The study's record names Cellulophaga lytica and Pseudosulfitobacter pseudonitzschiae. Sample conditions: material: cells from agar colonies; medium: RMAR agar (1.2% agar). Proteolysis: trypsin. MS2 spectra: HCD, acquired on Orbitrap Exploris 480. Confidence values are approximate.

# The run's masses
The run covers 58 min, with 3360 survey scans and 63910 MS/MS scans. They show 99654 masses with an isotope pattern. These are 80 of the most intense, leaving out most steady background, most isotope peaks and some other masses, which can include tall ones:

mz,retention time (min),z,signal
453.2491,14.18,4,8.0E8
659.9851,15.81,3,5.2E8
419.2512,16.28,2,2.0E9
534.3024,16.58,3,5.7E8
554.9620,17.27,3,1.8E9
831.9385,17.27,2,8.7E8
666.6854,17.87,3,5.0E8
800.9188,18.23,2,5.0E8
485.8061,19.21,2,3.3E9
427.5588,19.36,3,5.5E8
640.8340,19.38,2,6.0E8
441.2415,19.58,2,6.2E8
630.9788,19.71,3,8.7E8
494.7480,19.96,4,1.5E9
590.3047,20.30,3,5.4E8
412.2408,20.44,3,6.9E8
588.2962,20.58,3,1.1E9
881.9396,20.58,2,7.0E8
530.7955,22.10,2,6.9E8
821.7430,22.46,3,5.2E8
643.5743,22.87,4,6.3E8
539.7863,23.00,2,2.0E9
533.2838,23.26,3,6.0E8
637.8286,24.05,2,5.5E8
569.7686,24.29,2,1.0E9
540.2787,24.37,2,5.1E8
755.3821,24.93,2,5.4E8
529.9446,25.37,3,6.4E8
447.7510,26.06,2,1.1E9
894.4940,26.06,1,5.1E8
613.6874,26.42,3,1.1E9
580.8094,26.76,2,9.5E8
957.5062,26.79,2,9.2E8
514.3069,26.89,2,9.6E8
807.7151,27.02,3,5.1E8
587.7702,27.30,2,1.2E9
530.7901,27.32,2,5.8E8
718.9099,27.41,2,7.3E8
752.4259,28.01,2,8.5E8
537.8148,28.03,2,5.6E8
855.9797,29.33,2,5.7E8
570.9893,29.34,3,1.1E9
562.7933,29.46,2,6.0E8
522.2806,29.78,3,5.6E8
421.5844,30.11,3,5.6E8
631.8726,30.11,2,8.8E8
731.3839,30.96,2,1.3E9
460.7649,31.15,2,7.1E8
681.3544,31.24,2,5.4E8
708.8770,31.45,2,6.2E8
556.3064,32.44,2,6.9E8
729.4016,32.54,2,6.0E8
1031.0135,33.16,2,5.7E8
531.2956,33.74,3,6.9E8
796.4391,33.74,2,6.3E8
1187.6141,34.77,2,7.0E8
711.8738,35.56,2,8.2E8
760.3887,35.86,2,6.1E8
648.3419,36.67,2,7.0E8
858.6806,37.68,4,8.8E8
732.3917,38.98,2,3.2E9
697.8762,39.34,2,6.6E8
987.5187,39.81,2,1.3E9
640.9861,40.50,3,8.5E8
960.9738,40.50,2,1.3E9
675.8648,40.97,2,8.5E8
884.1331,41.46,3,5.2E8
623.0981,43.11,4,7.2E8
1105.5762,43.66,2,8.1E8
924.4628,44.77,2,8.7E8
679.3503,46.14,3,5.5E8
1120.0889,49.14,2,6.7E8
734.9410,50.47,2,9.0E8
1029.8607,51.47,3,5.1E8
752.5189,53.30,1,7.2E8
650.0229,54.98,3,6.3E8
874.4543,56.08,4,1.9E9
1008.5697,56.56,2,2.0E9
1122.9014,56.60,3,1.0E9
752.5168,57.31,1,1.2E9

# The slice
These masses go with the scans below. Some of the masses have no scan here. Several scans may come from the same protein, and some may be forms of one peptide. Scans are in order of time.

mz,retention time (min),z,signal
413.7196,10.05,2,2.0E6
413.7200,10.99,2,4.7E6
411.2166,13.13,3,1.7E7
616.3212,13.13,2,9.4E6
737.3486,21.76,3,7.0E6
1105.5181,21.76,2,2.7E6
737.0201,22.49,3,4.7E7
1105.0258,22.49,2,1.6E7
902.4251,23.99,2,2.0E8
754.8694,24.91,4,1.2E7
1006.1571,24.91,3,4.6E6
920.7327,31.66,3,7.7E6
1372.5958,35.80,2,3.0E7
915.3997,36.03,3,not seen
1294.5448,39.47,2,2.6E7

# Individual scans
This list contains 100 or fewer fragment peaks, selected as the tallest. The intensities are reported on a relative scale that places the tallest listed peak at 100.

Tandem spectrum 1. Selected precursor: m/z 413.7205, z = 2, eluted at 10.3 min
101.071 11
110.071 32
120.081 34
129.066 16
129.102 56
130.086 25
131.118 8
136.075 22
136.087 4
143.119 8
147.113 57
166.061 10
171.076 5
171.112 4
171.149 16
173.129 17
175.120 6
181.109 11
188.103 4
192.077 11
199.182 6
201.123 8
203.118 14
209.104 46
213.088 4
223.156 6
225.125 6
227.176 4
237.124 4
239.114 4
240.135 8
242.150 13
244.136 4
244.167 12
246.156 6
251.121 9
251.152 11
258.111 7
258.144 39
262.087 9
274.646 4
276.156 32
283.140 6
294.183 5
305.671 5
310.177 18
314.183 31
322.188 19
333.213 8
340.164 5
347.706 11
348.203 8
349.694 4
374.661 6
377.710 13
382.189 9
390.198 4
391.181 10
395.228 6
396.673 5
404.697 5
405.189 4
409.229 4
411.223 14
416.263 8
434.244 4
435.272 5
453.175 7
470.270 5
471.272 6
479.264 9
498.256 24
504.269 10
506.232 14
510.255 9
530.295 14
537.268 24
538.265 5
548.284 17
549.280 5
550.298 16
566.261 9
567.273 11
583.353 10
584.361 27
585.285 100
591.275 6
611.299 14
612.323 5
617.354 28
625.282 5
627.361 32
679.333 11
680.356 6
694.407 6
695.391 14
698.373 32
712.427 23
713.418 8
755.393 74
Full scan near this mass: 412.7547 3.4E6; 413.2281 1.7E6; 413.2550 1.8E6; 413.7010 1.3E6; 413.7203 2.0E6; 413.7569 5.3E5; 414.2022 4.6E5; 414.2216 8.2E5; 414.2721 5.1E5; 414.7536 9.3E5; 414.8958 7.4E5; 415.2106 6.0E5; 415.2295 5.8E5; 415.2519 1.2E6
Assignments: y1 +K = 147.113, y2 +Y = 310.177, y3 +T = 411.223, y4 +S = 498.256, y5 +S = 585.285, y6 +L = 698.373, y6(2+) = 349.694, y7 +G = 755.393, b2 +AG = 129.066, b3 +L = 242.150, y1-H2O = 129.102, y1-NH3 = 130.086, y5-H2O = 567.273, y6-H2O = 680.356, a2 = 101.071, int(GLS-H2O) = 240.135, int(GLS) = 258.144, imm. Y = 136.075
Match: AGLSSTYK (firm)
Source protein: TonB-dependent receptor plug (Celly_0153, F0RGG3)

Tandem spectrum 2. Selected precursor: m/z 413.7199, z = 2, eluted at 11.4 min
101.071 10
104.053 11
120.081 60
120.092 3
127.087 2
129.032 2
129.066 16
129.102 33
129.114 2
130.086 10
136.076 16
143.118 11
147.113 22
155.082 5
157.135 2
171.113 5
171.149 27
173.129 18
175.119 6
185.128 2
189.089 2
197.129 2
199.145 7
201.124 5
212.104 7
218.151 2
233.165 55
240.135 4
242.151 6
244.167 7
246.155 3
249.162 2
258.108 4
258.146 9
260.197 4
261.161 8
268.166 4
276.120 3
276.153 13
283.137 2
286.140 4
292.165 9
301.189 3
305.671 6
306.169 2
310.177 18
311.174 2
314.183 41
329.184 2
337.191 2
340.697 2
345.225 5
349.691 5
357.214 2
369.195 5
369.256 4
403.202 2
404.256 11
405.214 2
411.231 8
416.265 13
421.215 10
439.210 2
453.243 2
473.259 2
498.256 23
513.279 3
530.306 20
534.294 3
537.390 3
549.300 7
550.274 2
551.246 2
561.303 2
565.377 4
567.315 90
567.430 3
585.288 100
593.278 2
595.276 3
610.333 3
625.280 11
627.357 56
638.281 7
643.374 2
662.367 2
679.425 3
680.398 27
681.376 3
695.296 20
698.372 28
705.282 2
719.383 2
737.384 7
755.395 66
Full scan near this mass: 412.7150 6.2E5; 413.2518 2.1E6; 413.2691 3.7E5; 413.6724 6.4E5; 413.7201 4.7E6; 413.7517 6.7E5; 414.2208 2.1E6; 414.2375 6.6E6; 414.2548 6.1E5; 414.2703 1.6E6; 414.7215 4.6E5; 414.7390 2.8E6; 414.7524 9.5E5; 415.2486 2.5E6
The same precursor as scan 1. Recurring here: that scan's b3, y1, y2, y4, y5, y6, y6(2+) and y7.
Assignments: y1 +K = 147.113, y2 +Y = 310.177, y4 +ST = 498.256, y5 +S = 585.288, y6 +L = 698.372, y6(2+) = 349.691, y7 +G = 755.395, b2 +AG = 129.066, b3 +L = 242.151, b4 +S = 329.184, y1-H2O = 129.102, y1-NH3 = 130.086, y2-H2O = 292.165, y7-H2O = 737.384, y7-H2O(2+) = 369.195, b4-H2O = 311.174, a2 = 101.071, a4 = 301.189, int(GLS-H2O) = 240.135, int(SST-H2O) = 258.108, int(GLS) = 258.146, int(SST) = 276.120, imm. Y = 136.076
Match: AGLSSTYK (firm)
Source protein: TonB-dependent receptor plug (Celly_0153, F0RGG3)
Apparently also in the isolation window: VVPNAVAR, charge 2, m/z 413.25; its peaks: y1 = 175.119, b2 = 199.145, y2 = 246.155, y3 = 345.225, y4 = 416.265, y5 = 530.306, y6 = 627.357

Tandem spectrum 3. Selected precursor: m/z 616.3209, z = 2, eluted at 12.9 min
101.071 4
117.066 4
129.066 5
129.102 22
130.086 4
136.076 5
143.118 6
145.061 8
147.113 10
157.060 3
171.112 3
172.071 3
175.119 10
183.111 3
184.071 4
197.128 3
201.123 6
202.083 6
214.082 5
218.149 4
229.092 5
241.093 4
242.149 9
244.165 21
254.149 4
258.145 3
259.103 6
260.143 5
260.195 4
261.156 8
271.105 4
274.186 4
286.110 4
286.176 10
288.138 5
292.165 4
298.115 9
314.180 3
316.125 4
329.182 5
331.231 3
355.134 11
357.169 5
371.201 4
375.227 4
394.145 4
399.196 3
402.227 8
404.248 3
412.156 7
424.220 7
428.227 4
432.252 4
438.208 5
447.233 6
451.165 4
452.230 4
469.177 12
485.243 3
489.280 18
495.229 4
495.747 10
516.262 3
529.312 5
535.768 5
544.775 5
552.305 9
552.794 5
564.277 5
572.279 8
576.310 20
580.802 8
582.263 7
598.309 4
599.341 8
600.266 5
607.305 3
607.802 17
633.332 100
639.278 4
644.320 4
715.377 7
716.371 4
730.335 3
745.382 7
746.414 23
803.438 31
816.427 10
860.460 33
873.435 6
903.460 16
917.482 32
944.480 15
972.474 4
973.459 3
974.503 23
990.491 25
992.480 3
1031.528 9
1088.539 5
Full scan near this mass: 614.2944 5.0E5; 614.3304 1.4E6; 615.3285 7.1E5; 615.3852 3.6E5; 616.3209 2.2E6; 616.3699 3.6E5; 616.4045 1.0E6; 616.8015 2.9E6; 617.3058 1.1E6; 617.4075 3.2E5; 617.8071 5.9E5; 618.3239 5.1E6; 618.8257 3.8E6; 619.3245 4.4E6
Against scan 1, the neutral mass is about 405.20 Da heavier. Recurring here: that scan's b2, b3 and y1. Moved by the same mass: scan 1's y2 to 715.377 (y5 here), y3 to 816.427 (y6 here), y4 to 903.460 (y7 here), y5 to 990.491 (y8 here).
Assignments: y1 +K = 147.113, y2 +N = 261.156, y3 +Y = 424.220, y5 +YK = 715.377, y6 +T = 816.427, y7 +S = 903.460, y7(2+) = 452.230, y8 +S = 990.491, y8(2+) = 495.747, y10(2+) +GL = 580.802, b2 +AG = 129.066, b3 +L = 242.149, b4 +S = 329.182, y1-H2O = 129.102, y1-NH3 = 130.086, y8-H2O = 972.474, y8-NH3 = 973.459, a2 = 101.071, precursor-NH3(2+) = 607.802, int(GLS) = 258.145, imm. Y = 136.076
Match: AGLSSTYKYNK (firm)
Source protein: TonB-dependent receptor plug (Celly_0153, F0RGG3)

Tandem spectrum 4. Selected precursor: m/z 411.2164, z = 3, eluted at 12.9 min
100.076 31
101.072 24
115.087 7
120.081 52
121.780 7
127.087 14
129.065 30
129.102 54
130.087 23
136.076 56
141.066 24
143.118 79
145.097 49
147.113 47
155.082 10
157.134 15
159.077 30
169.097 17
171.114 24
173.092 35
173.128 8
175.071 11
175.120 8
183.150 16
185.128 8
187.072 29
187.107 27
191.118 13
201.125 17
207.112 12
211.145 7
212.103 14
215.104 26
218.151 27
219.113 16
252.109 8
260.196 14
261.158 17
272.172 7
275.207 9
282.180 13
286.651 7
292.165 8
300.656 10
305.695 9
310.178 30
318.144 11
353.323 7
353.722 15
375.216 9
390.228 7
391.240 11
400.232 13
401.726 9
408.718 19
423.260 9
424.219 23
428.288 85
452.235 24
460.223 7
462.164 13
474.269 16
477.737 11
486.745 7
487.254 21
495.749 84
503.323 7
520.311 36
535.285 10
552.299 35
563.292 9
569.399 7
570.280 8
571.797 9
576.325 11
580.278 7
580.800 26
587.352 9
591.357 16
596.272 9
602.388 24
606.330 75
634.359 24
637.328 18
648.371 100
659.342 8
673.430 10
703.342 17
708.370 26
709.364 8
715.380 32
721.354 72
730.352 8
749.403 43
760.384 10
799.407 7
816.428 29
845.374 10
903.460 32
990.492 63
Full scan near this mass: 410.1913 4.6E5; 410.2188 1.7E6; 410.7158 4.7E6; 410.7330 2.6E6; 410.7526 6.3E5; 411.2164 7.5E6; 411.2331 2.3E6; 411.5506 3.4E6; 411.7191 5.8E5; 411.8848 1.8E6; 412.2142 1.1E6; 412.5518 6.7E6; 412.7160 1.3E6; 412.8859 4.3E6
The same neutral mass as scan 3, in a different charge state and at about the same time. The peaks in common include that scan's y3, y5, y6, y7, y7(2+), y8, y8(2+) and y10(2+).
Assignments: y1 +K = 147.113, y2 +N = 261.158, y3 +Y = 424.219, y5 +YK = 715.380, y6 +T = 816.428, y6(2+) = 408.718, y7 +S = 903.460, y7(2+) = 452.235, y8 +S = 990.492, y8(2+) = 495.749, y9(2+) +L = 552.299, y10(2+) +G = 580.800, b2 +AG = 129.065, y1-H2O = 129.102, y1-NH3 = 130.087, y4-NH3 = 535.285, y6-NH3 = 799.407, y8-H2O(2+) = 486.745, y10-H2O(2+) = 571.797, b9-NH3(2+) = 477.737, a2 = 101.072, imm. Y = 136.076
Match: AGLSSTYKYNK (firm)
Source protein: TonB-dependent receptor plug (Celly_0153, F0RGG3)

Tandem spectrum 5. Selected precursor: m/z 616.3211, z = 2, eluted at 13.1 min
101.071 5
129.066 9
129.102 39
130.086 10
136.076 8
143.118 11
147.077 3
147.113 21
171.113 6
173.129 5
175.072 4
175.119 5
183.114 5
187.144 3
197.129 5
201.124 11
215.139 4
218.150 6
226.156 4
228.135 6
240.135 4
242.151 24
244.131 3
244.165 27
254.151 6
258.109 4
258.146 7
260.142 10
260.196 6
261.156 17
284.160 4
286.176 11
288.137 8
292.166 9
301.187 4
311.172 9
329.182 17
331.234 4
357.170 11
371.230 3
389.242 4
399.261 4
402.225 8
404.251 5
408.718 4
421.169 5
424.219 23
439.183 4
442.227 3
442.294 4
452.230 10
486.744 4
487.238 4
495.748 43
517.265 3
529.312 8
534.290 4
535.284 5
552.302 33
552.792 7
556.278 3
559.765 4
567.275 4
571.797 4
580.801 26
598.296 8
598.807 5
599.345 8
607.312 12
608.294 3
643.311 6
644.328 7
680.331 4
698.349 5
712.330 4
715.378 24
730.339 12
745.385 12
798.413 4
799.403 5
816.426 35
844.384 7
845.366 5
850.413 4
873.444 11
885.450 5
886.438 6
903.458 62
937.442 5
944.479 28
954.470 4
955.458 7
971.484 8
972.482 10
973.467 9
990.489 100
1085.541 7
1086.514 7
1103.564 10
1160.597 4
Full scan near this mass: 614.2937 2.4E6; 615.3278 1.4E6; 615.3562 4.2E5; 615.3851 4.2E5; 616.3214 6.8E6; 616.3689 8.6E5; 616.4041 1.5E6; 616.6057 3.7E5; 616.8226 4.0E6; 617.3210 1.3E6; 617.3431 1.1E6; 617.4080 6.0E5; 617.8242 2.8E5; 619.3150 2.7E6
The same neutral mass as scan 4, in a different charge state and at about the same time. The peaks in common include that scan's y5, y6, y6(2+), y7, y7(2+), y8, y8(2+) and y10(2+).
Assignments: y1 +K = 147.113, y2 +N = 261.156, y3 +Y = 424.219, y5 +YK = 715.378, y6 +T = 816.426, y6(2+) = 408.718, y7 +S = 903.458, y7(2+) = 452.230, y8 +S = 990.489, y8(2+) = 495.748, y10 +GL = 1160.597, y10(2+) = 580.801, b2 +AG = 129.066, b3 +L = 242.151, b4 +S = 329.182, b6 +ST = 517.265, b7 +Y = 680.331, b9 +KY = 971.484, y1-H2O = 129.102, y1-NH3 = 130.086, y2-NH3 = 244.131, y4-NH3 = 535.284, y5-NH3 = 698.349, y6-H2O = 798.413, y6-NH3 = 799.403, y7-H2O = 885.450, y7-NH3 = 886.438, y8-H2O = 972.482, y8-NH3 = 973.467, y8-H2O(2+) = 486.744, y8-NH3(2+) = 487.238, y10-H2O(2+) = 571.797, b4-H2O = 311.172, a2 = 101.071, a4 = 301.187, precursor-H2O(2+) = 607.312, int(GL-CO) = 143.118, int(SS-CO) = 147.077, int(GL) = 171.113, int(LS-CO) = 173.129, int(SS) = 175.072, int(LS-H2O) = 183.114, int(LS) = 201.124, int(GLS-H2O) = 240.135, int(GLS) = 258.146, int(YK) = 292.166, int(SSTY) = 439.183, int(TYKY) = 556.278, imm. Y = 136.076
Match: AGLSSTYKYNK (firm)
Source protein: TonB-dependent receptor plug (Celly_0153, F0RGG3)

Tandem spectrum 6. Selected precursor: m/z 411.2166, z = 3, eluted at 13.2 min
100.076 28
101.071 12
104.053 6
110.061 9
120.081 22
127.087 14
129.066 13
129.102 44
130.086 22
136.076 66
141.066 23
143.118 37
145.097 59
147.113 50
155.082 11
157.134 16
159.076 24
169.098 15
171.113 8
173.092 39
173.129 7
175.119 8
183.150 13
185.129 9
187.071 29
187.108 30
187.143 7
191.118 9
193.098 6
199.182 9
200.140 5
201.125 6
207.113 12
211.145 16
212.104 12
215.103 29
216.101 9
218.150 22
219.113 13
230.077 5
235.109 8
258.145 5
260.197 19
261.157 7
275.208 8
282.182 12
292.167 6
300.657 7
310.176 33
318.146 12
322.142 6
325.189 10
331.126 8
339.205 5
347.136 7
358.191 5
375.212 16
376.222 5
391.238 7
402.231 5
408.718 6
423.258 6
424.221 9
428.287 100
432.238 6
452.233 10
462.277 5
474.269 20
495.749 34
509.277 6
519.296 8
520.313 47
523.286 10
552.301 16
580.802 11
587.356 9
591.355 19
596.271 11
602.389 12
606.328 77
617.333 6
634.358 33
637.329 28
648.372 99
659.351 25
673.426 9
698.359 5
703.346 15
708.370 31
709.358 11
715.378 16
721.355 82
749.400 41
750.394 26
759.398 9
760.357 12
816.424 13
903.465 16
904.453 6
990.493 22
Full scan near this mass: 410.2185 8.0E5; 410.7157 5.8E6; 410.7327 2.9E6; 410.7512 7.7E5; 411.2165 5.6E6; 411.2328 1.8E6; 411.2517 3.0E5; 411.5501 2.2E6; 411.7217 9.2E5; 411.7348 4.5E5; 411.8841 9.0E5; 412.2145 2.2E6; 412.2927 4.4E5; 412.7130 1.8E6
Same neutral mass as scan 5, at another charge and at about the same time. The peaks in common include that scan's y5, y6, y6(2+), y7, y7(2+), y8, y8(2+) and y10(2+).
Assignments: y1 +K = 147.113, y2 +N = 261.157, y3 +Y = 424.221, y5 +YK = 715.378, y5(2+) = 358.191, y6 +T = 816.424, y6(2+) = 408.718, y7 +S = 903.465, y7(2+) = 452.233, y8 +S = 990.493, y8(2+) = 495.749, y10(2+) +GL = 580.802, b2 +AG = 129.066, y1-H2O = 129.102, y1-NH3 = 130.086, y5-NH3 = 698.359, a2 = 101.071, imm. Y = 136.076
Match: AGLSSTYKYNK (firm)
Source protein: TonB-dependent receptor plug (Celly_0153, F0RGG3)
Apparently also in the isolation window: VDSGAMLK, charge 2, m/z 410.72; its peaks: b2 = 215.103, y2 = 260.197, y3 = 391.238, y4 = 462.277, y5 = 519.296, y6 = 606.328, y7 = 721.355

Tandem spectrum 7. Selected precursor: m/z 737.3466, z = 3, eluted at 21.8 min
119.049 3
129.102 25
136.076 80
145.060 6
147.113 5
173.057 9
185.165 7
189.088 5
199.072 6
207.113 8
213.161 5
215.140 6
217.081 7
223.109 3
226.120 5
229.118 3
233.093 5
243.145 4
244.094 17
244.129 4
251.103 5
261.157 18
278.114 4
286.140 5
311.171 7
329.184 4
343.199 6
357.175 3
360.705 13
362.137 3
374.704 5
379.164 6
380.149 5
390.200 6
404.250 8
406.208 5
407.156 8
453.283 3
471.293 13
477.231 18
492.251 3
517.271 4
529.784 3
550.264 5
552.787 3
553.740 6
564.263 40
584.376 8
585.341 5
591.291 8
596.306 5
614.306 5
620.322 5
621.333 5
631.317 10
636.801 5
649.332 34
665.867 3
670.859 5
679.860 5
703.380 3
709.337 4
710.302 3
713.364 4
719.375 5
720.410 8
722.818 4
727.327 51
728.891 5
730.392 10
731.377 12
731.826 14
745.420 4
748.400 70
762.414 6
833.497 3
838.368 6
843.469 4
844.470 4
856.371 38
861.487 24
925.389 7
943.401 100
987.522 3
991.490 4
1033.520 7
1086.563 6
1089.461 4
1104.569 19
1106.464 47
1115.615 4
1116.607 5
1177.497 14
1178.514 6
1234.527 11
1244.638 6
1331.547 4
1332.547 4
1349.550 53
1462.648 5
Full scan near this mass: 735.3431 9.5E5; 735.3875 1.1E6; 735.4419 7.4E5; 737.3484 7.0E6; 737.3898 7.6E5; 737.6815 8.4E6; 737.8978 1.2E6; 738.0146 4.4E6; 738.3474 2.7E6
Assignments: y1 +K = 147.113, y2 +N = 261.157, y3 +E = 390.200, y4 +S = 477.231, y5 +S = 564.263, y6 +Y = 727.327, y7 +E = 856.371, y8 +S = 943.401, y9 +Y = 1106.464, y9(2+) = 553.740, y10 +A = 1177.497, y11 +G = 1234.527, y12 +N[Deamidated] = 1349.550, y13 +I = 1462.648, y13(2+) = 731.826, b2 +YN = 278.114, b3 +K = 406.208, b5 +GS = 550.264, b6 +V = 649.332, b7 +V = 748.400, b7(2+) = 374.704, b8 +I = 861.487, b10(2+) +N[Deamidated]G = 517.271, b11 +A = 1104.569, b11(2+) = 552.787, y1-H2O = 129.102, y2-H2O = 243.145, y2-NH3 = 244.129, y6-NH3 = 710.302, y8-H2O = 925.389, y12-H2O = 1331.547, y13-H2O(2+) = 722.818, b6-H2O = 631.317, b7-H2O = 730.392, b7-NH3 = 731.377, b8-H2O = 843.469, b11-H2O = 1086.563, a6 = 621.333, a7 = 720.410, int(GS) = 145.060, int(N[Deamidated]G) = 173.057, int(VI-CO) = 185.165, int(SE-CO) = 189.088, int(SE-H2O) = 199.072, int(VI) = 213.161, int(SE) = 217.081, int(YS-CO) = 223.109, int(IN[Deamidated]) = 229.118, int(YS-H2O) = 233.093, int(EN) = 244.094, int(YS) = 251.103, int(IN[Deamidated]G) = 286.140, int(GSVV) = 343.199, int(IN[Deamidated]GA) = 357.175, int(YSE-H2O) = 362.137, int(GAYS) = 379.164, int(YSE) = 380.149, int(N[Deamidated]GAY) = 407.156, imm. Y = 136.076, b8-H2O isotope = 844.470, y12-H2O isotope = 1332.547
Match: YNKGSVVIN[Deamidated]GAYSEYSSENK (firm)
Source protein: TonB-dependent receptor plug (Celly_0153, F0RGG3)

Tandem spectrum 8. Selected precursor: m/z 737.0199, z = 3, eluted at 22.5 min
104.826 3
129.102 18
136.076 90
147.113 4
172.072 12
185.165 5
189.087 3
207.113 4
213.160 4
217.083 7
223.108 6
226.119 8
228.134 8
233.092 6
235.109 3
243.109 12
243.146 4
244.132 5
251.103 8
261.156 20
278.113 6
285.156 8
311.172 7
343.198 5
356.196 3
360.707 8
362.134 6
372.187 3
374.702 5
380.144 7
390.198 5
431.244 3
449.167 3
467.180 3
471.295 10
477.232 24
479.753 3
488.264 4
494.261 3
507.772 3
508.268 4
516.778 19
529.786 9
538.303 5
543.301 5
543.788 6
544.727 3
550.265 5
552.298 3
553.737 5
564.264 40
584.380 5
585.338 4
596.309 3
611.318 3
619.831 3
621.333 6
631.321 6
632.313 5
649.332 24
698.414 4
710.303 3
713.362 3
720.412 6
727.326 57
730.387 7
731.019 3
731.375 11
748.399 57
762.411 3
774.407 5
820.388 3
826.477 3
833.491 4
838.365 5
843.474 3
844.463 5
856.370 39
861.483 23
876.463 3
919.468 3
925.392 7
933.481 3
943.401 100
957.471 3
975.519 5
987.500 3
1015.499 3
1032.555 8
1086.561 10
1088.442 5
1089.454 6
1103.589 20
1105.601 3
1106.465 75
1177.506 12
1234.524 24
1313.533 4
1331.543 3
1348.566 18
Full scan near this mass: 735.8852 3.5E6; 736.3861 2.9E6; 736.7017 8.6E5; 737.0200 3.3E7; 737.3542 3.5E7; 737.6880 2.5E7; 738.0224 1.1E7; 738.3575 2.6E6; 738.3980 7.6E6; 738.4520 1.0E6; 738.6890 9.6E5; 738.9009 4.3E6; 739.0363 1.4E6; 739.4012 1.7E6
Against scan 7, the neutral mass is about 0.98 Da lighter. The peaks in common include scan 7's y5, y6, y7, y8, y9, y9(2+), y10 and y11. Shifted by that mass, divided by the ion's charge: scan 7's b10(2+) to 516.778, b11 to 1103.589, b11(2+) to 552.298, y12 to 1348.566.
Assignments: y1 +K = 147.113, y2 +N = 261.156, y3 +E = 390.198, y4 +S = 477.232, y5 +S = 564.264, y6 +Y = 727.326, y7 +E = 856.370, y8 +S = 943.401, y9 +Y = 1106.465, y9(2+) = 553.737, y10 +A = 1177.506, y11 +G = 1234.524, y12 +N = 1348.566, b2 +YN = 278.113, b5 +KGS = 550.265, b6 +V = 649.332, b7 +V = 748.399, b7(2+) = 374.702, b8 +I = 861.483, b8(2+) = 431.244, b9 +N = 975.519, b9(2+) = 488.264, b10 +G = 1032.555, b10(2+) = 516.778, b11 +A = 1103.589, b11(2+) = 552.298, y1-H2O = 129.102, y2-H2O = 243.146, y2-NH3 = 244.132, y3-H2O = 372.187, y6-NH3 = 710.303, y7-H2O = 838.365, y8-H2O = 925.392, y9-H2O(2+) = 544.727, y12-NH3 = 1331.543, y18-H2O(2+) = 957.471, b6-H2O = 631.321, b7-H2O = 730.387, b7-NH3 = 731.375, b8-H2O = 843.474, b8-NH3 = 844.463, b9-NH3(2+) = 479.753, b10-H2O(2+) = 507.772, b10-NH3(2+) = 508.268, b11-NH3 = 1086.561, b11-NH3(2+) = 543.788, a6 = 621.333, a8 = 833.491, precursor-H2O(3+) = 731.019, int(NG) = 172.072, int(VI-CO) = 185.165, int(SE-CO) = 189.087, int(AY-CO) = 207.113, int(VI) = 213.160, int(SE) = 217.083, int(YS-CO) = 223.108, int(IN) = 228.134, int(YS-H2O) = 233.092, int(AY) = 235.109, int(NGA) = 243.109, int(YS) = 251.103, int(ING) = 285.156, int(GSVV) = 343.198, int(INGA) = 356.196, int(YSE-H2O) = 362.134, int(YSE) = 380.144, int(SEYS) = 467.180, imm. Y = 136.076
Match: YNKGSVVINGAYSEYSSENK (firm)
Source protein: TonB-dependent receptor plug (Celly_0153, F0RGG3)

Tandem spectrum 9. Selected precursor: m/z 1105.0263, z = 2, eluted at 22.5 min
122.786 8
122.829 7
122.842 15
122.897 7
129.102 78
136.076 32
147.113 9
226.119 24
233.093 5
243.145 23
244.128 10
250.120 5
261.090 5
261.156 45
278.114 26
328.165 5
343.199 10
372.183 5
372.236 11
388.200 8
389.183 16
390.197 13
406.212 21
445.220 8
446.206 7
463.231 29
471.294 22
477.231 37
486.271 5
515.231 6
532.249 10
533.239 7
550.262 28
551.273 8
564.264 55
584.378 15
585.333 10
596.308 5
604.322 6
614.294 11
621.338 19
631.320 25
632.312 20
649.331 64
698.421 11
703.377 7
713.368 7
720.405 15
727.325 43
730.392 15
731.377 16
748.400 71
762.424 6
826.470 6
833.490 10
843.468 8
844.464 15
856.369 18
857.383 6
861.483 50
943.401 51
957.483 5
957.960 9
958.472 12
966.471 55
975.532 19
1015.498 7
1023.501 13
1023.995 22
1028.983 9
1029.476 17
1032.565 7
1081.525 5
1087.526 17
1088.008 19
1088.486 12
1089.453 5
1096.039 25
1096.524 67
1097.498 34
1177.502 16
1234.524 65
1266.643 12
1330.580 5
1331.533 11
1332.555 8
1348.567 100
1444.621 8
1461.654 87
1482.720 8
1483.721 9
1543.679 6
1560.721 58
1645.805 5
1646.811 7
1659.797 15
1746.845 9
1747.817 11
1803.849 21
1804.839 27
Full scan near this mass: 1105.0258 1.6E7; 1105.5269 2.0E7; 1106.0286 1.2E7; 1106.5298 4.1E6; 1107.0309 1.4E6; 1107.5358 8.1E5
Same neutral mass as scan 8, in a different charge state and at about the same time. Shared peaks include scan 8's y4, y5, y6, y7, y8, y10, y11 and y12.
Assignments: y1 +K = 147.113, y2 +N = 261.156, y3 +E = 390.197, y4 +S = 477.231, y5 +S = 564.264, y6 +Y = 727.325, y7 +E = 856.369, y8 +S = 943.401, y10 +AY = 1177.502, y11 +G = 1234.524, y12 +N = 1348.567, y13 +I = 1461.654, y14 +V = 1560.721, y15 +V = 1659.797, y17 +GS = 1803.849, y18(2+) +K = 966.471, y19(2+) +N = 1023.501, b2 +YN = 278.114, b3 +K = 406.212, b4 +G = 463.231, b5 +S = 550.262, b6 +V = 649.331, b7 +V = 748.400, b8 +I = 861.483, b9 +N = 975.532, b12 +GAY = 1266.643, b14 +SE = 1482.720, y1-H2O = 129.102, y2-H2O = 243.145, y2-NH3 = 244.128, y12-NH3 = 1331.533, y13-NH3 = 1444.621, y18-NH3(2+) = 957.960, b2-NH3 = 261.090, b3-H2O = 388.200, b3-NH3 = 389.183, b4-H2O = 445.220, b4-NH3 = 446.206, b5-H2O = 532.249, b5-NH3 = 533.239, b6-H2O = 631.320, b7-H2O = 730.392, b7-NH3 = 731.377, b8-H2O = 843.468, b8-NH3 = 844.464, a2 = 250.120, a6 = 621.338, a7 = 720.405, a8 = 833.490, int(GSVV) = 343.199, imm. Y = 136.076, y19(2+) isotope = 1023.995, b14 isotope = 1483.721, y17 isotope = 1804.839
Match: YNKGSVVINGAYSEYSSENK (firm)
Source protein: TonB-dependent receptor plug (Celly_0153, F0RGG3)

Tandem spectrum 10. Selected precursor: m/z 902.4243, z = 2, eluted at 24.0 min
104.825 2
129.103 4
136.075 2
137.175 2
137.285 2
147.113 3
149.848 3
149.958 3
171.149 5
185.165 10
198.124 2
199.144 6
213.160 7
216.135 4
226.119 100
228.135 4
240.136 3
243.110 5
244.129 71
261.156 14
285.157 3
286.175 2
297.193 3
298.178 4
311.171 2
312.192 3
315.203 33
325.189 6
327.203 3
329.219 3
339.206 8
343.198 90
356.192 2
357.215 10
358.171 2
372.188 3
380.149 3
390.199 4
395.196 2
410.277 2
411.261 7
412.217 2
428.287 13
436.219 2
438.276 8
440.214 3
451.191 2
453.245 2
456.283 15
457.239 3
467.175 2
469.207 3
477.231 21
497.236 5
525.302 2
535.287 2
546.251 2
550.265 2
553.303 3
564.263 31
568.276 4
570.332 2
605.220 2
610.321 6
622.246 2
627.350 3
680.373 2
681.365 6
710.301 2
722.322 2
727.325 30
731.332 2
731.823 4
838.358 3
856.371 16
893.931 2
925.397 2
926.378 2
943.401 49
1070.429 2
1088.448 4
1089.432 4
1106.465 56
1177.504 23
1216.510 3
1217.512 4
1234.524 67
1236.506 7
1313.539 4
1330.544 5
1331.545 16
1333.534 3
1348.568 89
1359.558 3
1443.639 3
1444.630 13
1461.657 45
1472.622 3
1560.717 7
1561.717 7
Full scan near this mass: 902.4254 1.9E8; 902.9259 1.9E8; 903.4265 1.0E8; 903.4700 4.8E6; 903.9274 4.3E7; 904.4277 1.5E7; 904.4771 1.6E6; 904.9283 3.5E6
Relative to scan 8, this peptide measures about 405.20 Da lighter. Recurring here: scan 8's y5, y6, y7, y8, y9, y10, y11 and y12. Moved by the same mass: that scan's b6 to 244.129 (b3 here), b7 to 343.198 (b4 here), b8 to 456.283 (b5 here), b10 to 627.350 (b7 here).
Assignments: y1 +K = 147.113, y2 +N = 261.156, y3 +E = 390.199, y4 +S = 477.231, y5 +S = 564.263, y6 +Y = 727.325, y7 +E = 856.371, y8 +S = 943.401, y9 +Y = 1106.465, y10 +A = 1177.504, y11 +G = 1234.524, y12 +N = 1348.568, y13 +I = 1461.657, y13(2+) = 731.332, y14 +V = 1560.717, b3 +GSV = 244.129, b4 +V = 343.198, b5 +I = 456.283, b7 +NG = 627.350, y1-H2O = 129.103, y3-H2O = 372.188, y5-H2O = 546.251, y6-NH3 = 710.301, y7-H2O = 838.358, y8-H2O = 925.397, y8-NH3 = 926.378, y9-H2O = 1088.448, y9-NH3 = 1089.432, y11-H2O = 1216.510, y12-NH3 = 1331.545, y13-H2O = 1443.639, y13-NH3 = 1444.630, y13-H2O(2+) = 722.322, b3-H2O = 226.119, b4-H2O = 325.189, b5-H2O = 438.276, b6-NH3 = 553.303, b7-NH3 = 610.321, b8-H2O = 680.373, a3 = 216.135, a4 = 315.203, a5 = 428.287, int(VV-CO) = 171.149, int(VI-CO) = 185.165, int(VV) = 199.144, int(VI) = 213.160, int(IN) = 228.135, int(NGA) = 243.110, int(ING) = 285.157, int(SVV) = 286.175, int(VIN) = 327.203, int(INGA) = 356.192, int(YSE) = 380.149, int(SEYS) = 467.175, imm. Y = 136.075, y14 isotope = 1561.717
Match: GSVVINGAYSEYSSENK (firm)
Source protein: TonB-dependent receptor plug (Celly_0153, F0RGG3)

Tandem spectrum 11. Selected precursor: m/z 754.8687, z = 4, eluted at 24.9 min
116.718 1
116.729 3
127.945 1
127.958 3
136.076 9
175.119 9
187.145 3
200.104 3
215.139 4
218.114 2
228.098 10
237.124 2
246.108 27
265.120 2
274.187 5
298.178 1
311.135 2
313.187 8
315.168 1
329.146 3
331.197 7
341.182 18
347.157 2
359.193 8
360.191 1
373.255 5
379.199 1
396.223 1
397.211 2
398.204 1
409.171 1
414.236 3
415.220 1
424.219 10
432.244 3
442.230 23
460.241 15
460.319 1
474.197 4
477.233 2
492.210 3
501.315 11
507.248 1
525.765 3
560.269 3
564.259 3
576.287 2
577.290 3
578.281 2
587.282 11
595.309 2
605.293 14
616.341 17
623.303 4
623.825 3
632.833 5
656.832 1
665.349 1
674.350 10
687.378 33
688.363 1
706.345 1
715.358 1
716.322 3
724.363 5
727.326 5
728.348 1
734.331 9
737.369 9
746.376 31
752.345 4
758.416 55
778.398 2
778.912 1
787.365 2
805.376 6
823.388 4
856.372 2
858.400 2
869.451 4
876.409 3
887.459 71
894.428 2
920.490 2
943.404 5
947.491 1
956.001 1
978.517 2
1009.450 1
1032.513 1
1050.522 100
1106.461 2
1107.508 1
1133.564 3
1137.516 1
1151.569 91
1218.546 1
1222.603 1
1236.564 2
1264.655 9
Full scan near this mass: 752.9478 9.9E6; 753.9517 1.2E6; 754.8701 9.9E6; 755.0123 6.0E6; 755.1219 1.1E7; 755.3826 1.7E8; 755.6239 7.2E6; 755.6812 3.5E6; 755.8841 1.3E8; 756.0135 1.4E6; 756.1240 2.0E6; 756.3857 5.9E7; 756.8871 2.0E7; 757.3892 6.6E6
Relative to scan 9, the neutral mass is about 807.41 Da heavier. The peaks in common include scan 9's y4, y5, y6, y7 and y8.
Assignments: y4 = 477.233, y5 +S = 564.259, y6 +Y = 727.326, y7 +E = 856.372, y8 +S = 943.404, y9 +Y = 1106.461, b12(3+) = 424.219, b15(2+) +SVV = 778.398, b18(2+) +ING = 920.490, b19(2+) +A = 956.001, b25(3+) = 876.409, b5-H2O = 398.204, b19-NH3(2+) = 947.491, imm. Y = 136.076
Match: AGLSSTYKYNKGSVVINGAYSEYSSENK (good)
Source protein: TonB-dependent receptor plug (Celly_0153, F0RGG3)
Apparently also in the isolation window: SGTLTYEAADQVVR, charge 2, m/z 755.38; its peaks: y1 = 175.119, b3 = 246.108, y2 = 274.187, b4 = 359.193, y3 = 373.255, b5 = 460.241, y4 = 501.315, y5 = 616.341, b6 = 623.303, y6 = 687.378, b7 = 752.345, y7 = 758.416, b8 = 823.388, y8 = 887.459, b10 = 1009.450, y9 = 1050.522, y10 = 1151.569, y11 = 1264.655

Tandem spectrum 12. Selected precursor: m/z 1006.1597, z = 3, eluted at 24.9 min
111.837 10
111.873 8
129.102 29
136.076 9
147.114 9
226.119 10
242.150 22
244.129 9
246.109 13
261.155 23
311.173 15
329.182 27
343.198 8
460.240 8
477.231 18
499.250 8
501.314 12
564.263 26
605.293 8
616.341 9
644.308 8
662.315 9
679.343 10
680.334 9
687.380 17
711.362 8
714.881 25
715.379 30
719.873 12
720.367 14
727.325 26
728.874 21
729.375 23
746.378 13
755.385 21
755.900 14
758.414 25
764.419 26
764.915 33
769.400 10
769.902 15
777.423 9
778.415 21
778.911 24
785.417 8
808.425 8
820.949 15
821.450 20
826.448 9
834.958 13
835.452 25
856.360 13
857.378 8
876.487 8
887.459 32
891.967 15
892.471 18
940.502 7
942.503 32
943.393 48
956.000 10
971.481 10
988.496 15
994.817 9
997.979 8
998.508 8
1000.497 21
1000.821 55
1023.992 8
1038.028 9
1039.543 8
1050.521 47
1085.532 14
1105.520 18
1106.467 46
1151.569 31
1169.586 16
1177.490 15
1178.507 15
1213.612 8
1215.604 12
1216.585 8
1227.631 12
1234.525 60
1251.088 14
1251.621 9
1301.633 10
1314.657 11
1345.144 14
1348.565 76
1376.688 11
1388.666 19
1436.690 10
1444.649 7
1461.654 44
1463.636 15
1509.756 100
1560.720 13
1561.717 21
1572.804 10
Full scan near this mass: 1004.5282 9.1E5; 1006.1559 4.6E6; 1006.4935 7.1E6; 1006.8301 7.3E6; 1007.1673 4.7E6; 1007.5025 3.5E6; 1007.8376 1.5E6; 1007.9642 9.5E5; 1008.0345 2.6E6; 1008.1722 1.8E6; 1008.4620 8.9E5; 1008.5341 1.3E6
The same neutral mass as scan 11, at another charge and at about the same time. Recurring here: scan 11's b15(2+), b19(2+), y4, y5, y6, y7, y8 and y9.
Assignments: y1 +K = 147.114, y2 +N = 261.155, y4 +SE = 477.231, y5 +S = 564.263, y6 +Y = 727.325, y7 +E = 856.360, y8 +S = 943.393, y9 +Y = 1106.467, y10 +A = 1177.490, y11 +G = 1234.525, y12 +N = 1348.565, y13 +I = 1461.654, y14 +V = 1560.720, b3 +AGL = 242.150, b4 +S = 329.182, b7 +STY = 680.334, b8 +K = 808.425, b9 +Y = 971.481, b10 +N = 1085.532, b11 +K = 1213.612, b13(2+) +GS = 679.343, b14(2+) +V = 728.874, b15(2+) +V = 778.415, b16(2+) +I = 834.958, b17(2+) +N = 891.967, b19(2+) +GA = 956.000, y1-H2O = 129.102, y2-NH3 = 244.129, b4-H2O = 311.173, b6-H2O = 499.250, b7-H2O = 662.315, b14-H2O(2+) = 719.873, b14-NH3(2+) = 720.367, b15-H2O(2+) = 769.400, b15-NH3(2+) = 769.902, b16-NH3(2+) = 826.448, precursor-NH3(3+) = 1000.497, int(GSVV) = 343.198, imm. Y = 136.076, b14(2+) isotope = 729.375, b15(2+) isotope = 778.911, b16(2+) isotope = 835.452, b17(2+) isotope = 892.471, y14 isotope = 1561.717
Match: AGLSSTYKYNKGSVVINGAYSEYSSENK (firm)
Source protein: TonB-dependent receptor plug (Celly_0153, F0RGG3)

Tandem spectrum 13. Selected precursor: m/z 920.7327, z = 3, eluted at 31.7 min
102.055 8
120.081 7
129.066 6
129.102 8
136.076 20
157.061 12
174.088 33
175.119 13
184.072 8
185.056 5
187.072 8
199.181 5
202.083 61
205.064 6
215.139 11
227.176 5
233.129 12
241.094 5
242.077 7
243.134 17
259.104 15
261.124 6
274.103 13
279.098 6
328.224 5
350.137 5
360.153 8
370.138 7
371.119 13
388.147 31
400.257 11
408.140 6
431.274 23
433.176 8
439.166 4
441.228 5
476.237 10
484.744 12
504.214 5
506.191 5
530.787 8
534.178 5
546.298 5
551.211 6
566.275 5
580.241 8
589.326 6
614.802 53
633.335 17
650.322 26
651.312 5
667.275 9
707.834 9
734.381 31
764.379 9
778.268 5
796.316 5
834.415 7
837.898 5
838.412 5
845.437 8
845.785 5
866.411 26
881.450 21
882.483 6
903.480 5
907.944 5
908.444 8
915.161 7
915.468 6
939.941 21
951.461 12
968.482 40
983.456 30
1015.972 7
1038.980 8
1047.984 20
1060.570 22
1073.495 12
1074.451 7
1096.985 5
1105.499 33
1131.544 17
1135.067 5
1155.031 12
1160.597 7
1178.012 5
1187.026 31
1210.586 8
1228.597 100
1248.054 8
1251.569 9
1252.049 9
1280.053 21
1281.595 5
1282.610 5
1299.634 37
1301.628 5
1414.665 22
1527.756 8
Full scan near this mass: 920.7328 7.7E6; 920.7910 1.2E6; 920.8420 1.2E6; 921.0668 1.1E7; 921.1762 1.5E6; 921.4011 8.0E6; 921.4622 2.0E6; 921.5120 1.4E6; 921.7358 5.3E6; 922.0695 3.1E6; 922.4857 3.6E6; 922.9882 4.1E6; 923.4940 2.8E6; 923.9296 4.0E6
Assignments: y1 +R = 175.119, y3 +QK = 431.274, y4 +D = 546.298, y5 +S = 633.335, y6 +T = 734.381, y7 +F = 881.450, y7(2+) = 441.228, y8 +S = 968.482, y8(2+) = 484.744, y9 +Y = 1131.544, y9(2+) = 566.275, y10 +P = 1228.597, y10(2+) = 614.802, y11 +A = 1299.634, y11(2+) = 650.322, y12 +D = 1414.665, y12(2+) = 707.834, y13 +L = 1527.756, y13(2+) = 764.379, y14(2+) +M[Oxidation] = 837.898, y15(2+) +G = 866.411, y16(2+) +F = 939.941, y17(2+) +S = 983.456, y18(2+) +E = 1047.984, y19(2+) +D = 1105.499, y20(2+) +Y = 1187.026, y22(2+) +GE = 1280.053, b2 +NS = 202.083, b3 +G = 259.104, b4 +E = 388.147, b5 +Y = 551.211, y8-NH3 = 951.461, y10-H2O = 1210.586, y11-NH3 = 1282.610, y16-CH4SO(2+) = 907.944, y18-CH4SO(2+) = 1015.972, y18-H2O(2+) = 1038.980, y19-CH4SO(2+) = 1073.495, y19-NH3(2+) = 1096.985, y20-CH4SO(2+) = 1155.031, y20-H2O(2+) = 1178.012, y22-CH4SO(2+) = 1248.054, b2-H2O = 184.072, b2-NH3 = 185.056, b3-H2O = 241.094, b3-NH3 = 242.077, b4-H2O = 370.138, b4-NH3 = 371.119, a2 = 174.088, a4 = 360.153, int(GE) = 187.072, int(GM[Oxidation]) = 205.064, int(PY-CO) = 233.129, int(PY) = 261.124, int(SGE) = 274.103, int(YD) = 279.098, int(GEY) = 350.137, int(EYD) = 408.140, int(GM[Oxidation]LD) = 433.176, int(SFGM[Oxidation]) = 439.166, imm. E = 102.055, imm. F = 120.081, imm. Y = 136.076, y16-CH4SO(2+) isotope = 908.444
Match: NSGEYDESFGM[Oxidation]LDAPYSFTSDQKR (firm)
Source protein: TonB-dependent receptor plug (Celly_0153, F0RGG3)

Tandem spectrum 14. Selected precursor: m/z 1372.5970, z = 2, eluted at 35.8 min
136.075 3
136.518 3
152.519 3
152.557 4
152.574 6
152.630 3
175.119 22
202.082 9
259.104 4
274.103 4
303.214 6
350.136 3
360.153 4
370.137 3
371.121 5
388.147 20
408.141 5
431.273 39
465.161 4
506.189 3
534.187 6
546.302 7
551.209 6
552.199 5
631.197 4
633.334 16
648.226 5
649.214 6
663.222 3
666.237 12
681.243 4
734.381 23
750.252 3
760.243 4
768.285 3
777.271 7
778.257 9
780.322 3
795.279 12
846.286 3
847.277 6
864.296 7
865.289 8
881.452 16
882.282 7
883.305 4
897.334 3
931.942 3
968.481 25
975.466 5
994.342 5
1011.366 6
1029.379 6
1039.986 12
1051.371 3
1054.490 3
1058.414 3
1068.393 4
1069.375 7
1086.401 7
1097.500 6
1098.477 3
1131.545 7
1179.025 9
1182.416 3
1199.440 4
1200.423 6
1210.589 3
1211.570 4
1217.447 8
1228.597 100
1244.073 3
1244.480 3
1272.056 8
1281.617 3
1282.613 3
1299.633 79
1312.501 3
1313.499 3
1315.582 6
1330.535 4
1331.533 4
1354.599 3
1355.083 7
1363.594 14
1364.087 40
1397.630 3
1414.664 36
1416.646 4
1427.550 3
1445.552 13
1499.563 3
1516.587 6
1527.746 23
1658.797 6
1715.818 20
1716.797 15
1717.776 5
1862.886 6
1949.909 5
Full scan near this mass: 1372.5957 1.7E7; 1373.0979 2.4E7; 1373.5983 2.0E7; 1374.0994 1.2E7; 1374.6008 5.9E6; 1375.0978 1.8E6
Compared with scan 13, this peptide measures about 16.00 Da lighter. Recurring here: scan 13's y6, y7, y8, y9, y10, y11, y12 and y13. Shifted by that mass, divided by the ion's charge: that scan's y16(2+) to 931.942, y17(2+) to 975.466, y18(2+) to 1039.986, y19(2+) to 1097.500, y20(2+) to 1179.025.
Assignments: y1 +R = 175.119, y2 +K = 303.214, y3 +Q = 431.273, y4 +D = 546.302, y5 +S = 633.334, y6 +T = 734.381, y7 +F = 881.452, y8 +S = 968.481, y9 +Y = 1131.545, y10 +P = 1228.597, y11 +A = 1299.633, y12 +D = 1414.664, y13 +L = 1527.746, y14 +M = 1658.797, y15 +G = 1715.818, y16 +F = 1862.886, y16(2+) = 931.942, y17 +S = 1949.909, y17(2+) = 975.466, y18(2+) +E = 1039.986, y19(2+) +D = 1097.500, y20(2+) +Y = 1179.025, y22(2+) +GE = 1272.056, y23(2+) +S = 1315.582, b2 +NS = 202.082, b3 +G = 259.104, b4 +E = 388.147, b5 +Y = 551.209, b6 +D = 666.237, b7 +E = 795.279, b9 +SF = 1029.379, b10 +G = 1086.401, b11 +M = 1217.447, b12 +L = 1330.535, b13 +D = 1445.552, b14 +A = 1516.587, y10-H2O = 1210.589, y10-NH3 = 1211.570, y11-H2O = 1281.617, y11-NH3 = 1282.613, y12-NH3 = 1397.630, b4-H2O = 370.137, b4-NH3 = 371.121, b5-NH3 = 534.187, b6-H2O = 648.226, b6-NH3 = 649.214, b7-H2O = 777.271, b7-NH3 = 778.257, b8-H2O = 864.296, b8-NH3 = 865.289, b9-H2O = 1011.366, b10-H2O = 1068.393, b10-NH3 = 1069.375, b11-H2O = 1199.440, b11-NH3 = 1200.423, b12-NH3 = 1313.499, b13-H2O = 1427.550, b14-NH3 = 1499.563, a4 = 360.153, a10 = 1058.414, precursor-H2O(2+) = 1363.594, precursor-NH3(2+) = 1364.087, int(SGE) = 274.103, int(GEY) = 350.136, int(EYD) = 408.141, int(GEYD) = 465.161, imm. Y = 136.075, b12 isotope = 1331.533
Match: NSGEYDESFGMLDAPYSFTSDQKR (firm)
Source protein: TonB-dependent receptor plug (Celly_0153, F0RGG3)

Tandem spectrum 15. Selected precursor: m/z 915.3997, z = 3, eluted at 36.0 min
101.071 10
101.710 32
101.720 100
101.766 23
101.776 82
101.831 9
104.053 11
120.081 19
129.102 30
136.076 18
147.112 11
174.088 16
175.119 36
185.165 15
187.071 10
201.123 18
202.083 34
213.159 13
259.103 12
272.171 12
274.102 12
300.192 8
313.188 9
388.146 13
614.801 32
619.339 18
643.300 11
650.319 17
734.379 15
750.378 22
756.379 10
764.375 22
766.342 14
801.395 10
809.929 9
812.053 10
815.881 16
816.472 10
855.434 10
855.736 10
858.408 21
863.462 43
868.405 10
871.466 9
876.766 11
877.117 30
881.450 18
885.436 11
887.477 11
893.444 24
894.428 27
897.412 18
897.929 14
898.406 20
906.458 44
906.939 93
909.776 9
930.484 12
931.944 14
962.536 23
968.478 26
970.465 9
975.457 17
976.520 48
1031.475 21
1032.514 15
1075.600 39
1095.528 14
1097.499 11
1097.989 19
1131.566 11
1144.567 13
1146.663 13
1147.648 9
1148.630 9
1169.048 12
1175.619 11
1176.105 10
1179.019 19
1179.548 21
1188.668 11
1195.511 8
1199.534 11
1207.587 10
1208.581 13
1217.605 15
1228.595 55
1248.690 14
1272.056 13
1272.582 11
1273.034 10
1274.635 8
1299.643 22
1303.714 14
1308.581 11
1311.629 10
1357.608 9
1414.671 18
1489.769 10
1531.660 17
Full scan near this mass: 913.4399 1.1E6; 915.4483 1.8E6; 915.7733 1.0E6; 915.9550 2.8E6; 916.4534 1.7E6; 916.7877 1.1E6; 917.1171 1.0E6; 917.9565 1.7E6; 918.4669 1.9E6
The same neutral mass as scan 14, in a different charge state and at about the same time. Recurring here: that scan's y10, y11, y12, y16(2+), y17(2+), y19(2+), y20(2+) and y22(2+).
Assignments: y1 +R = 175.119, y6 = 734.379, y7 +F = 881.450, y8 +S = 968.478, y10 +PY = 1228.595, y10(2+) = 614.801, y11 +A = 1299.643, y11(2+) = 650.319, y12 +D = 1414.671, y13(2+) +L = 764.375, y15(2+) +GM = 858.408, y16(2+) +F = 931.944, y17(2+) +S = 975.457, y19(2+) +DE = 1097.499, y20(2+) +Y = 1179.019, y22(2+) +GE = 1272.056, b2 +NS = 202.083, b3 +G = 259.103, b4 +E = 388.146, y18-NH3(2+) = 1031.475, a2 = 174.088, int(SGE) = 274.102, imm. Q = 101.071, imm. M = 104.053, imm. F = 120.081, imm. Y = 136.076
Match: NSGEYDESFGMLDAPYSFTSDQKR (firm)
Source protein: TonB-dependent receptor plug (Celly_0153, F0RGG3)

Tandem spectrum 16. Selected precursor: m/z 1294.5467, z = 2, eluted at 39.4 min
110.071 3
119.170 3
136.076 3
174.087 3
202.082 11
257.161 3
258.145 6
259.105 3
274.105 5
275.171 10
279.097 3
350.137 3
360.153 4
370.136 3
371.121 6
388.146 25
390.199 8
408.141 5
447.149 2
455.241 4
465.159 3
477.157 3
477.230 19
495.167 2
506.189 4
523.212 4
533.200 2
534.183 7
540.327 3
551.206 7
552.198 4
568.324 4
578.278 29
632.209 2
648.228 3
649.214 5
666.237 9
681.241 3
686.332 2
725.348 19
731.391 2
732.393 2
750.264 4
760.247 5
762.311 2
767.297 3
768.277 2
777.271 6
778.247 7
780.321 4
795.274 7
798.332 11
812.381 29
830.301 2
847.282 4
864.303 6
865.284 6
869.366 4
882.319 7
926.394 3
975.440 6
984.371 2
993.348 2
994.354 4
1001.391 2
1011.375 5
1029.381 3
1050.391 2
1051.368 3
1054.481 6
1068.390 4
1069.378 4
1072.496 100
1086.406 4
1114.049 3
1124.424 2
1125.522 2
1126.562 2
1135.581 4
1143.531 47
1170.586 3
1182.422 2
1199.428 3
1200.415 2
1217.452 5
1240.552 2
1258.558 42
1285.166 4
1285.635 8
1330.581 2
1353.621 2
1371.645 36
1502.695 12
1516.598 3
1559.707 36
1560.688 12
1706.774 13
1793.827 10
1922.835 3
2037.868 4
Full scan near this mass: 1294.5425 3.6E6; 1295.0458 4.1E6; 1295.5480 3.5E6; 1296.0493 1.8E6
Against scan 15, the neutral mass is about 156.10 Da lighter. The peaks in common include that scan's b2, b3 and b4. Moved by the same mass: scan 15's y6 to 578.278 (y5 here), y7 to 725.348 (y6 here), y8 to 812.381 (y7 here), y10 to 1072.496 (y9 here), y11 to 1143.531 (y10 here).
Assignments: y2 +QK = 275.171, y3 +D = 390.199, y4 +S = 477.230, y5 +T = 578.278, y6 +F = 725.348, y7 +S = 812.381, y8 +Y = 975.440, y9 +P = 1072.496, y10 +A = 1143.531, y11 +D = 1258.558, y12 +L = 1371.645, y12(2+) = 686.332, y13 +M = 1502.695, y14 +G = 1559.707, y15 +F = 1706.774, y16 +S = 1793.827, y17 +E = 1922.835, y18 +D = 2037.868, b2 +NS = 202.082, b3 +G = 259.105, b4 +E = 388.146, b5 +Y = 551.206, b6 +D = 666.237, b7 +E = 795.274, b8 +S = 882.319, b9 +F = 1029.381, b10 +G = 1086.406, b11 +M = 1217.452, b14 +LDA = 1516.598, y2-H2O = 257.161, y2-NH3 = 258.145, y9-H2O = 1054.481, y10-H2O = 1125.522, y11-H2O = 1240.552, y12-H2O = 1353.621, b4-H2O = 370.136, b4-NH3 = 371.121, b5-H2O = 533.200, b5-NH3 = 534.183, b6-H2O = 648.228, b6-NH3 = 649.214, b7-H2O = 777.271, b7-NH3 = 778.247, b8-H2O = 864.303, b8-NH3 = 865.284, b9-H2O = 1011.375, b10-H2O = 1068.390, b10-NH3 = 1069.378, b11-H2O = 1199.428, b11-NH3 = 1200.415, a2 = 174.087, a4 = 360.153, a5 = 523.212, a9 = 1001.391, int(SGE) = 274.105, int(YD) = 279.097, int(GEY) = 350.137, int(EYD) = 408.141, int(GEYD) = 465.159, imm. Y = 136.076
Match: NSGEYDESFGMLDAPYSFTSDQK (firm)
Source protein: TonB-dependent receptor plug (Celly_0153, F0RGG3)

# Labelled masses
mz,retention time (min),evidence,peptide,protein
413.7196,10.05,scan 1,AGLSSTYK,TonB-dependent receptor plug (F0RGG3)
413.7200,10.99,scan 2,AGLSSTYK,TonB-dependent receptor plug (F0RGG3)
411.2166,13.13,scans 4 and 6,AGLSSTYKYNK,TonB-dependent receptor plug (F0RGG3)
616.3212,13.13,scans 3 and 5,AGLSSTYKYNK,TonB-dependent receptor plug (F0RGG3)
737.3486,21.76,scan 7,YNKGSVVIN[Deamidated]GAYSEYSSENK,TonB-dependent receptor plug (F0RGG3)
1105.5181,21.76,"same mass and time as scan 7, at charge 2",YNKGSVVIN[Deamidated]GAYSEYSSENK,TonB-dependent receptor plug (F0RGG3)
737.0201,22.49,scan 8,YNKGSVVINGAYSEYSSENK,TonB-dependent receptor plug (F0RGG3)
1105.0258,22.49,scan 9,YNKGSVVINGAYSEYSSENK,TonB-dependent receptor plug (F0RGG3)
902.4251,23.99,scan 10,GSVVINGAYSEYSSENK,TonB-dependent receptor plug (F0RGG3)
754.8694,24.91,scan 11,AGLSSTYKYNKGSVVINGAYSEYSSENK,TonB-dependent receptor plug (F0RGG3)
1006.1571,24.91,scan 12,AGLSSTYKYNKGSVVINGAYSEYSSENK,TonB-dependent receptor plug (F0RGG3)
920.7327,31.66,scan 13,NSGEYDESFGM[Oxidation]LDAPYSFTSDQKR,TonB-dependent receptor plug (F0RGG3)
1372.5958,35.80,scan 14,NSGEYDESFGMLDAPYSFTSDQKR,TonB-dependent receptor plug (F0RGG3)
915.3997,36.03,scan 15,NSGEYDESFGMLDAPYSFTSDQKR,TonB-dependent receptor plug (F0RGG3)
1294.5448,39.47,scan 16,NSGEYDESFGMLDAPYSFTSDQK,TonB-dependent receptor plug (F0RGG3)

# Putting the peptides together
- Scans 1, 2, 3, 4, 5, 6, 7, 8, 9, 10, 11, 12, 13, 14, 15 and 16: 7 peptides of TonB-dependent receptor plug (Celly_0153, F0RGG3). These scans cover residues 260-311 of its 621 residues.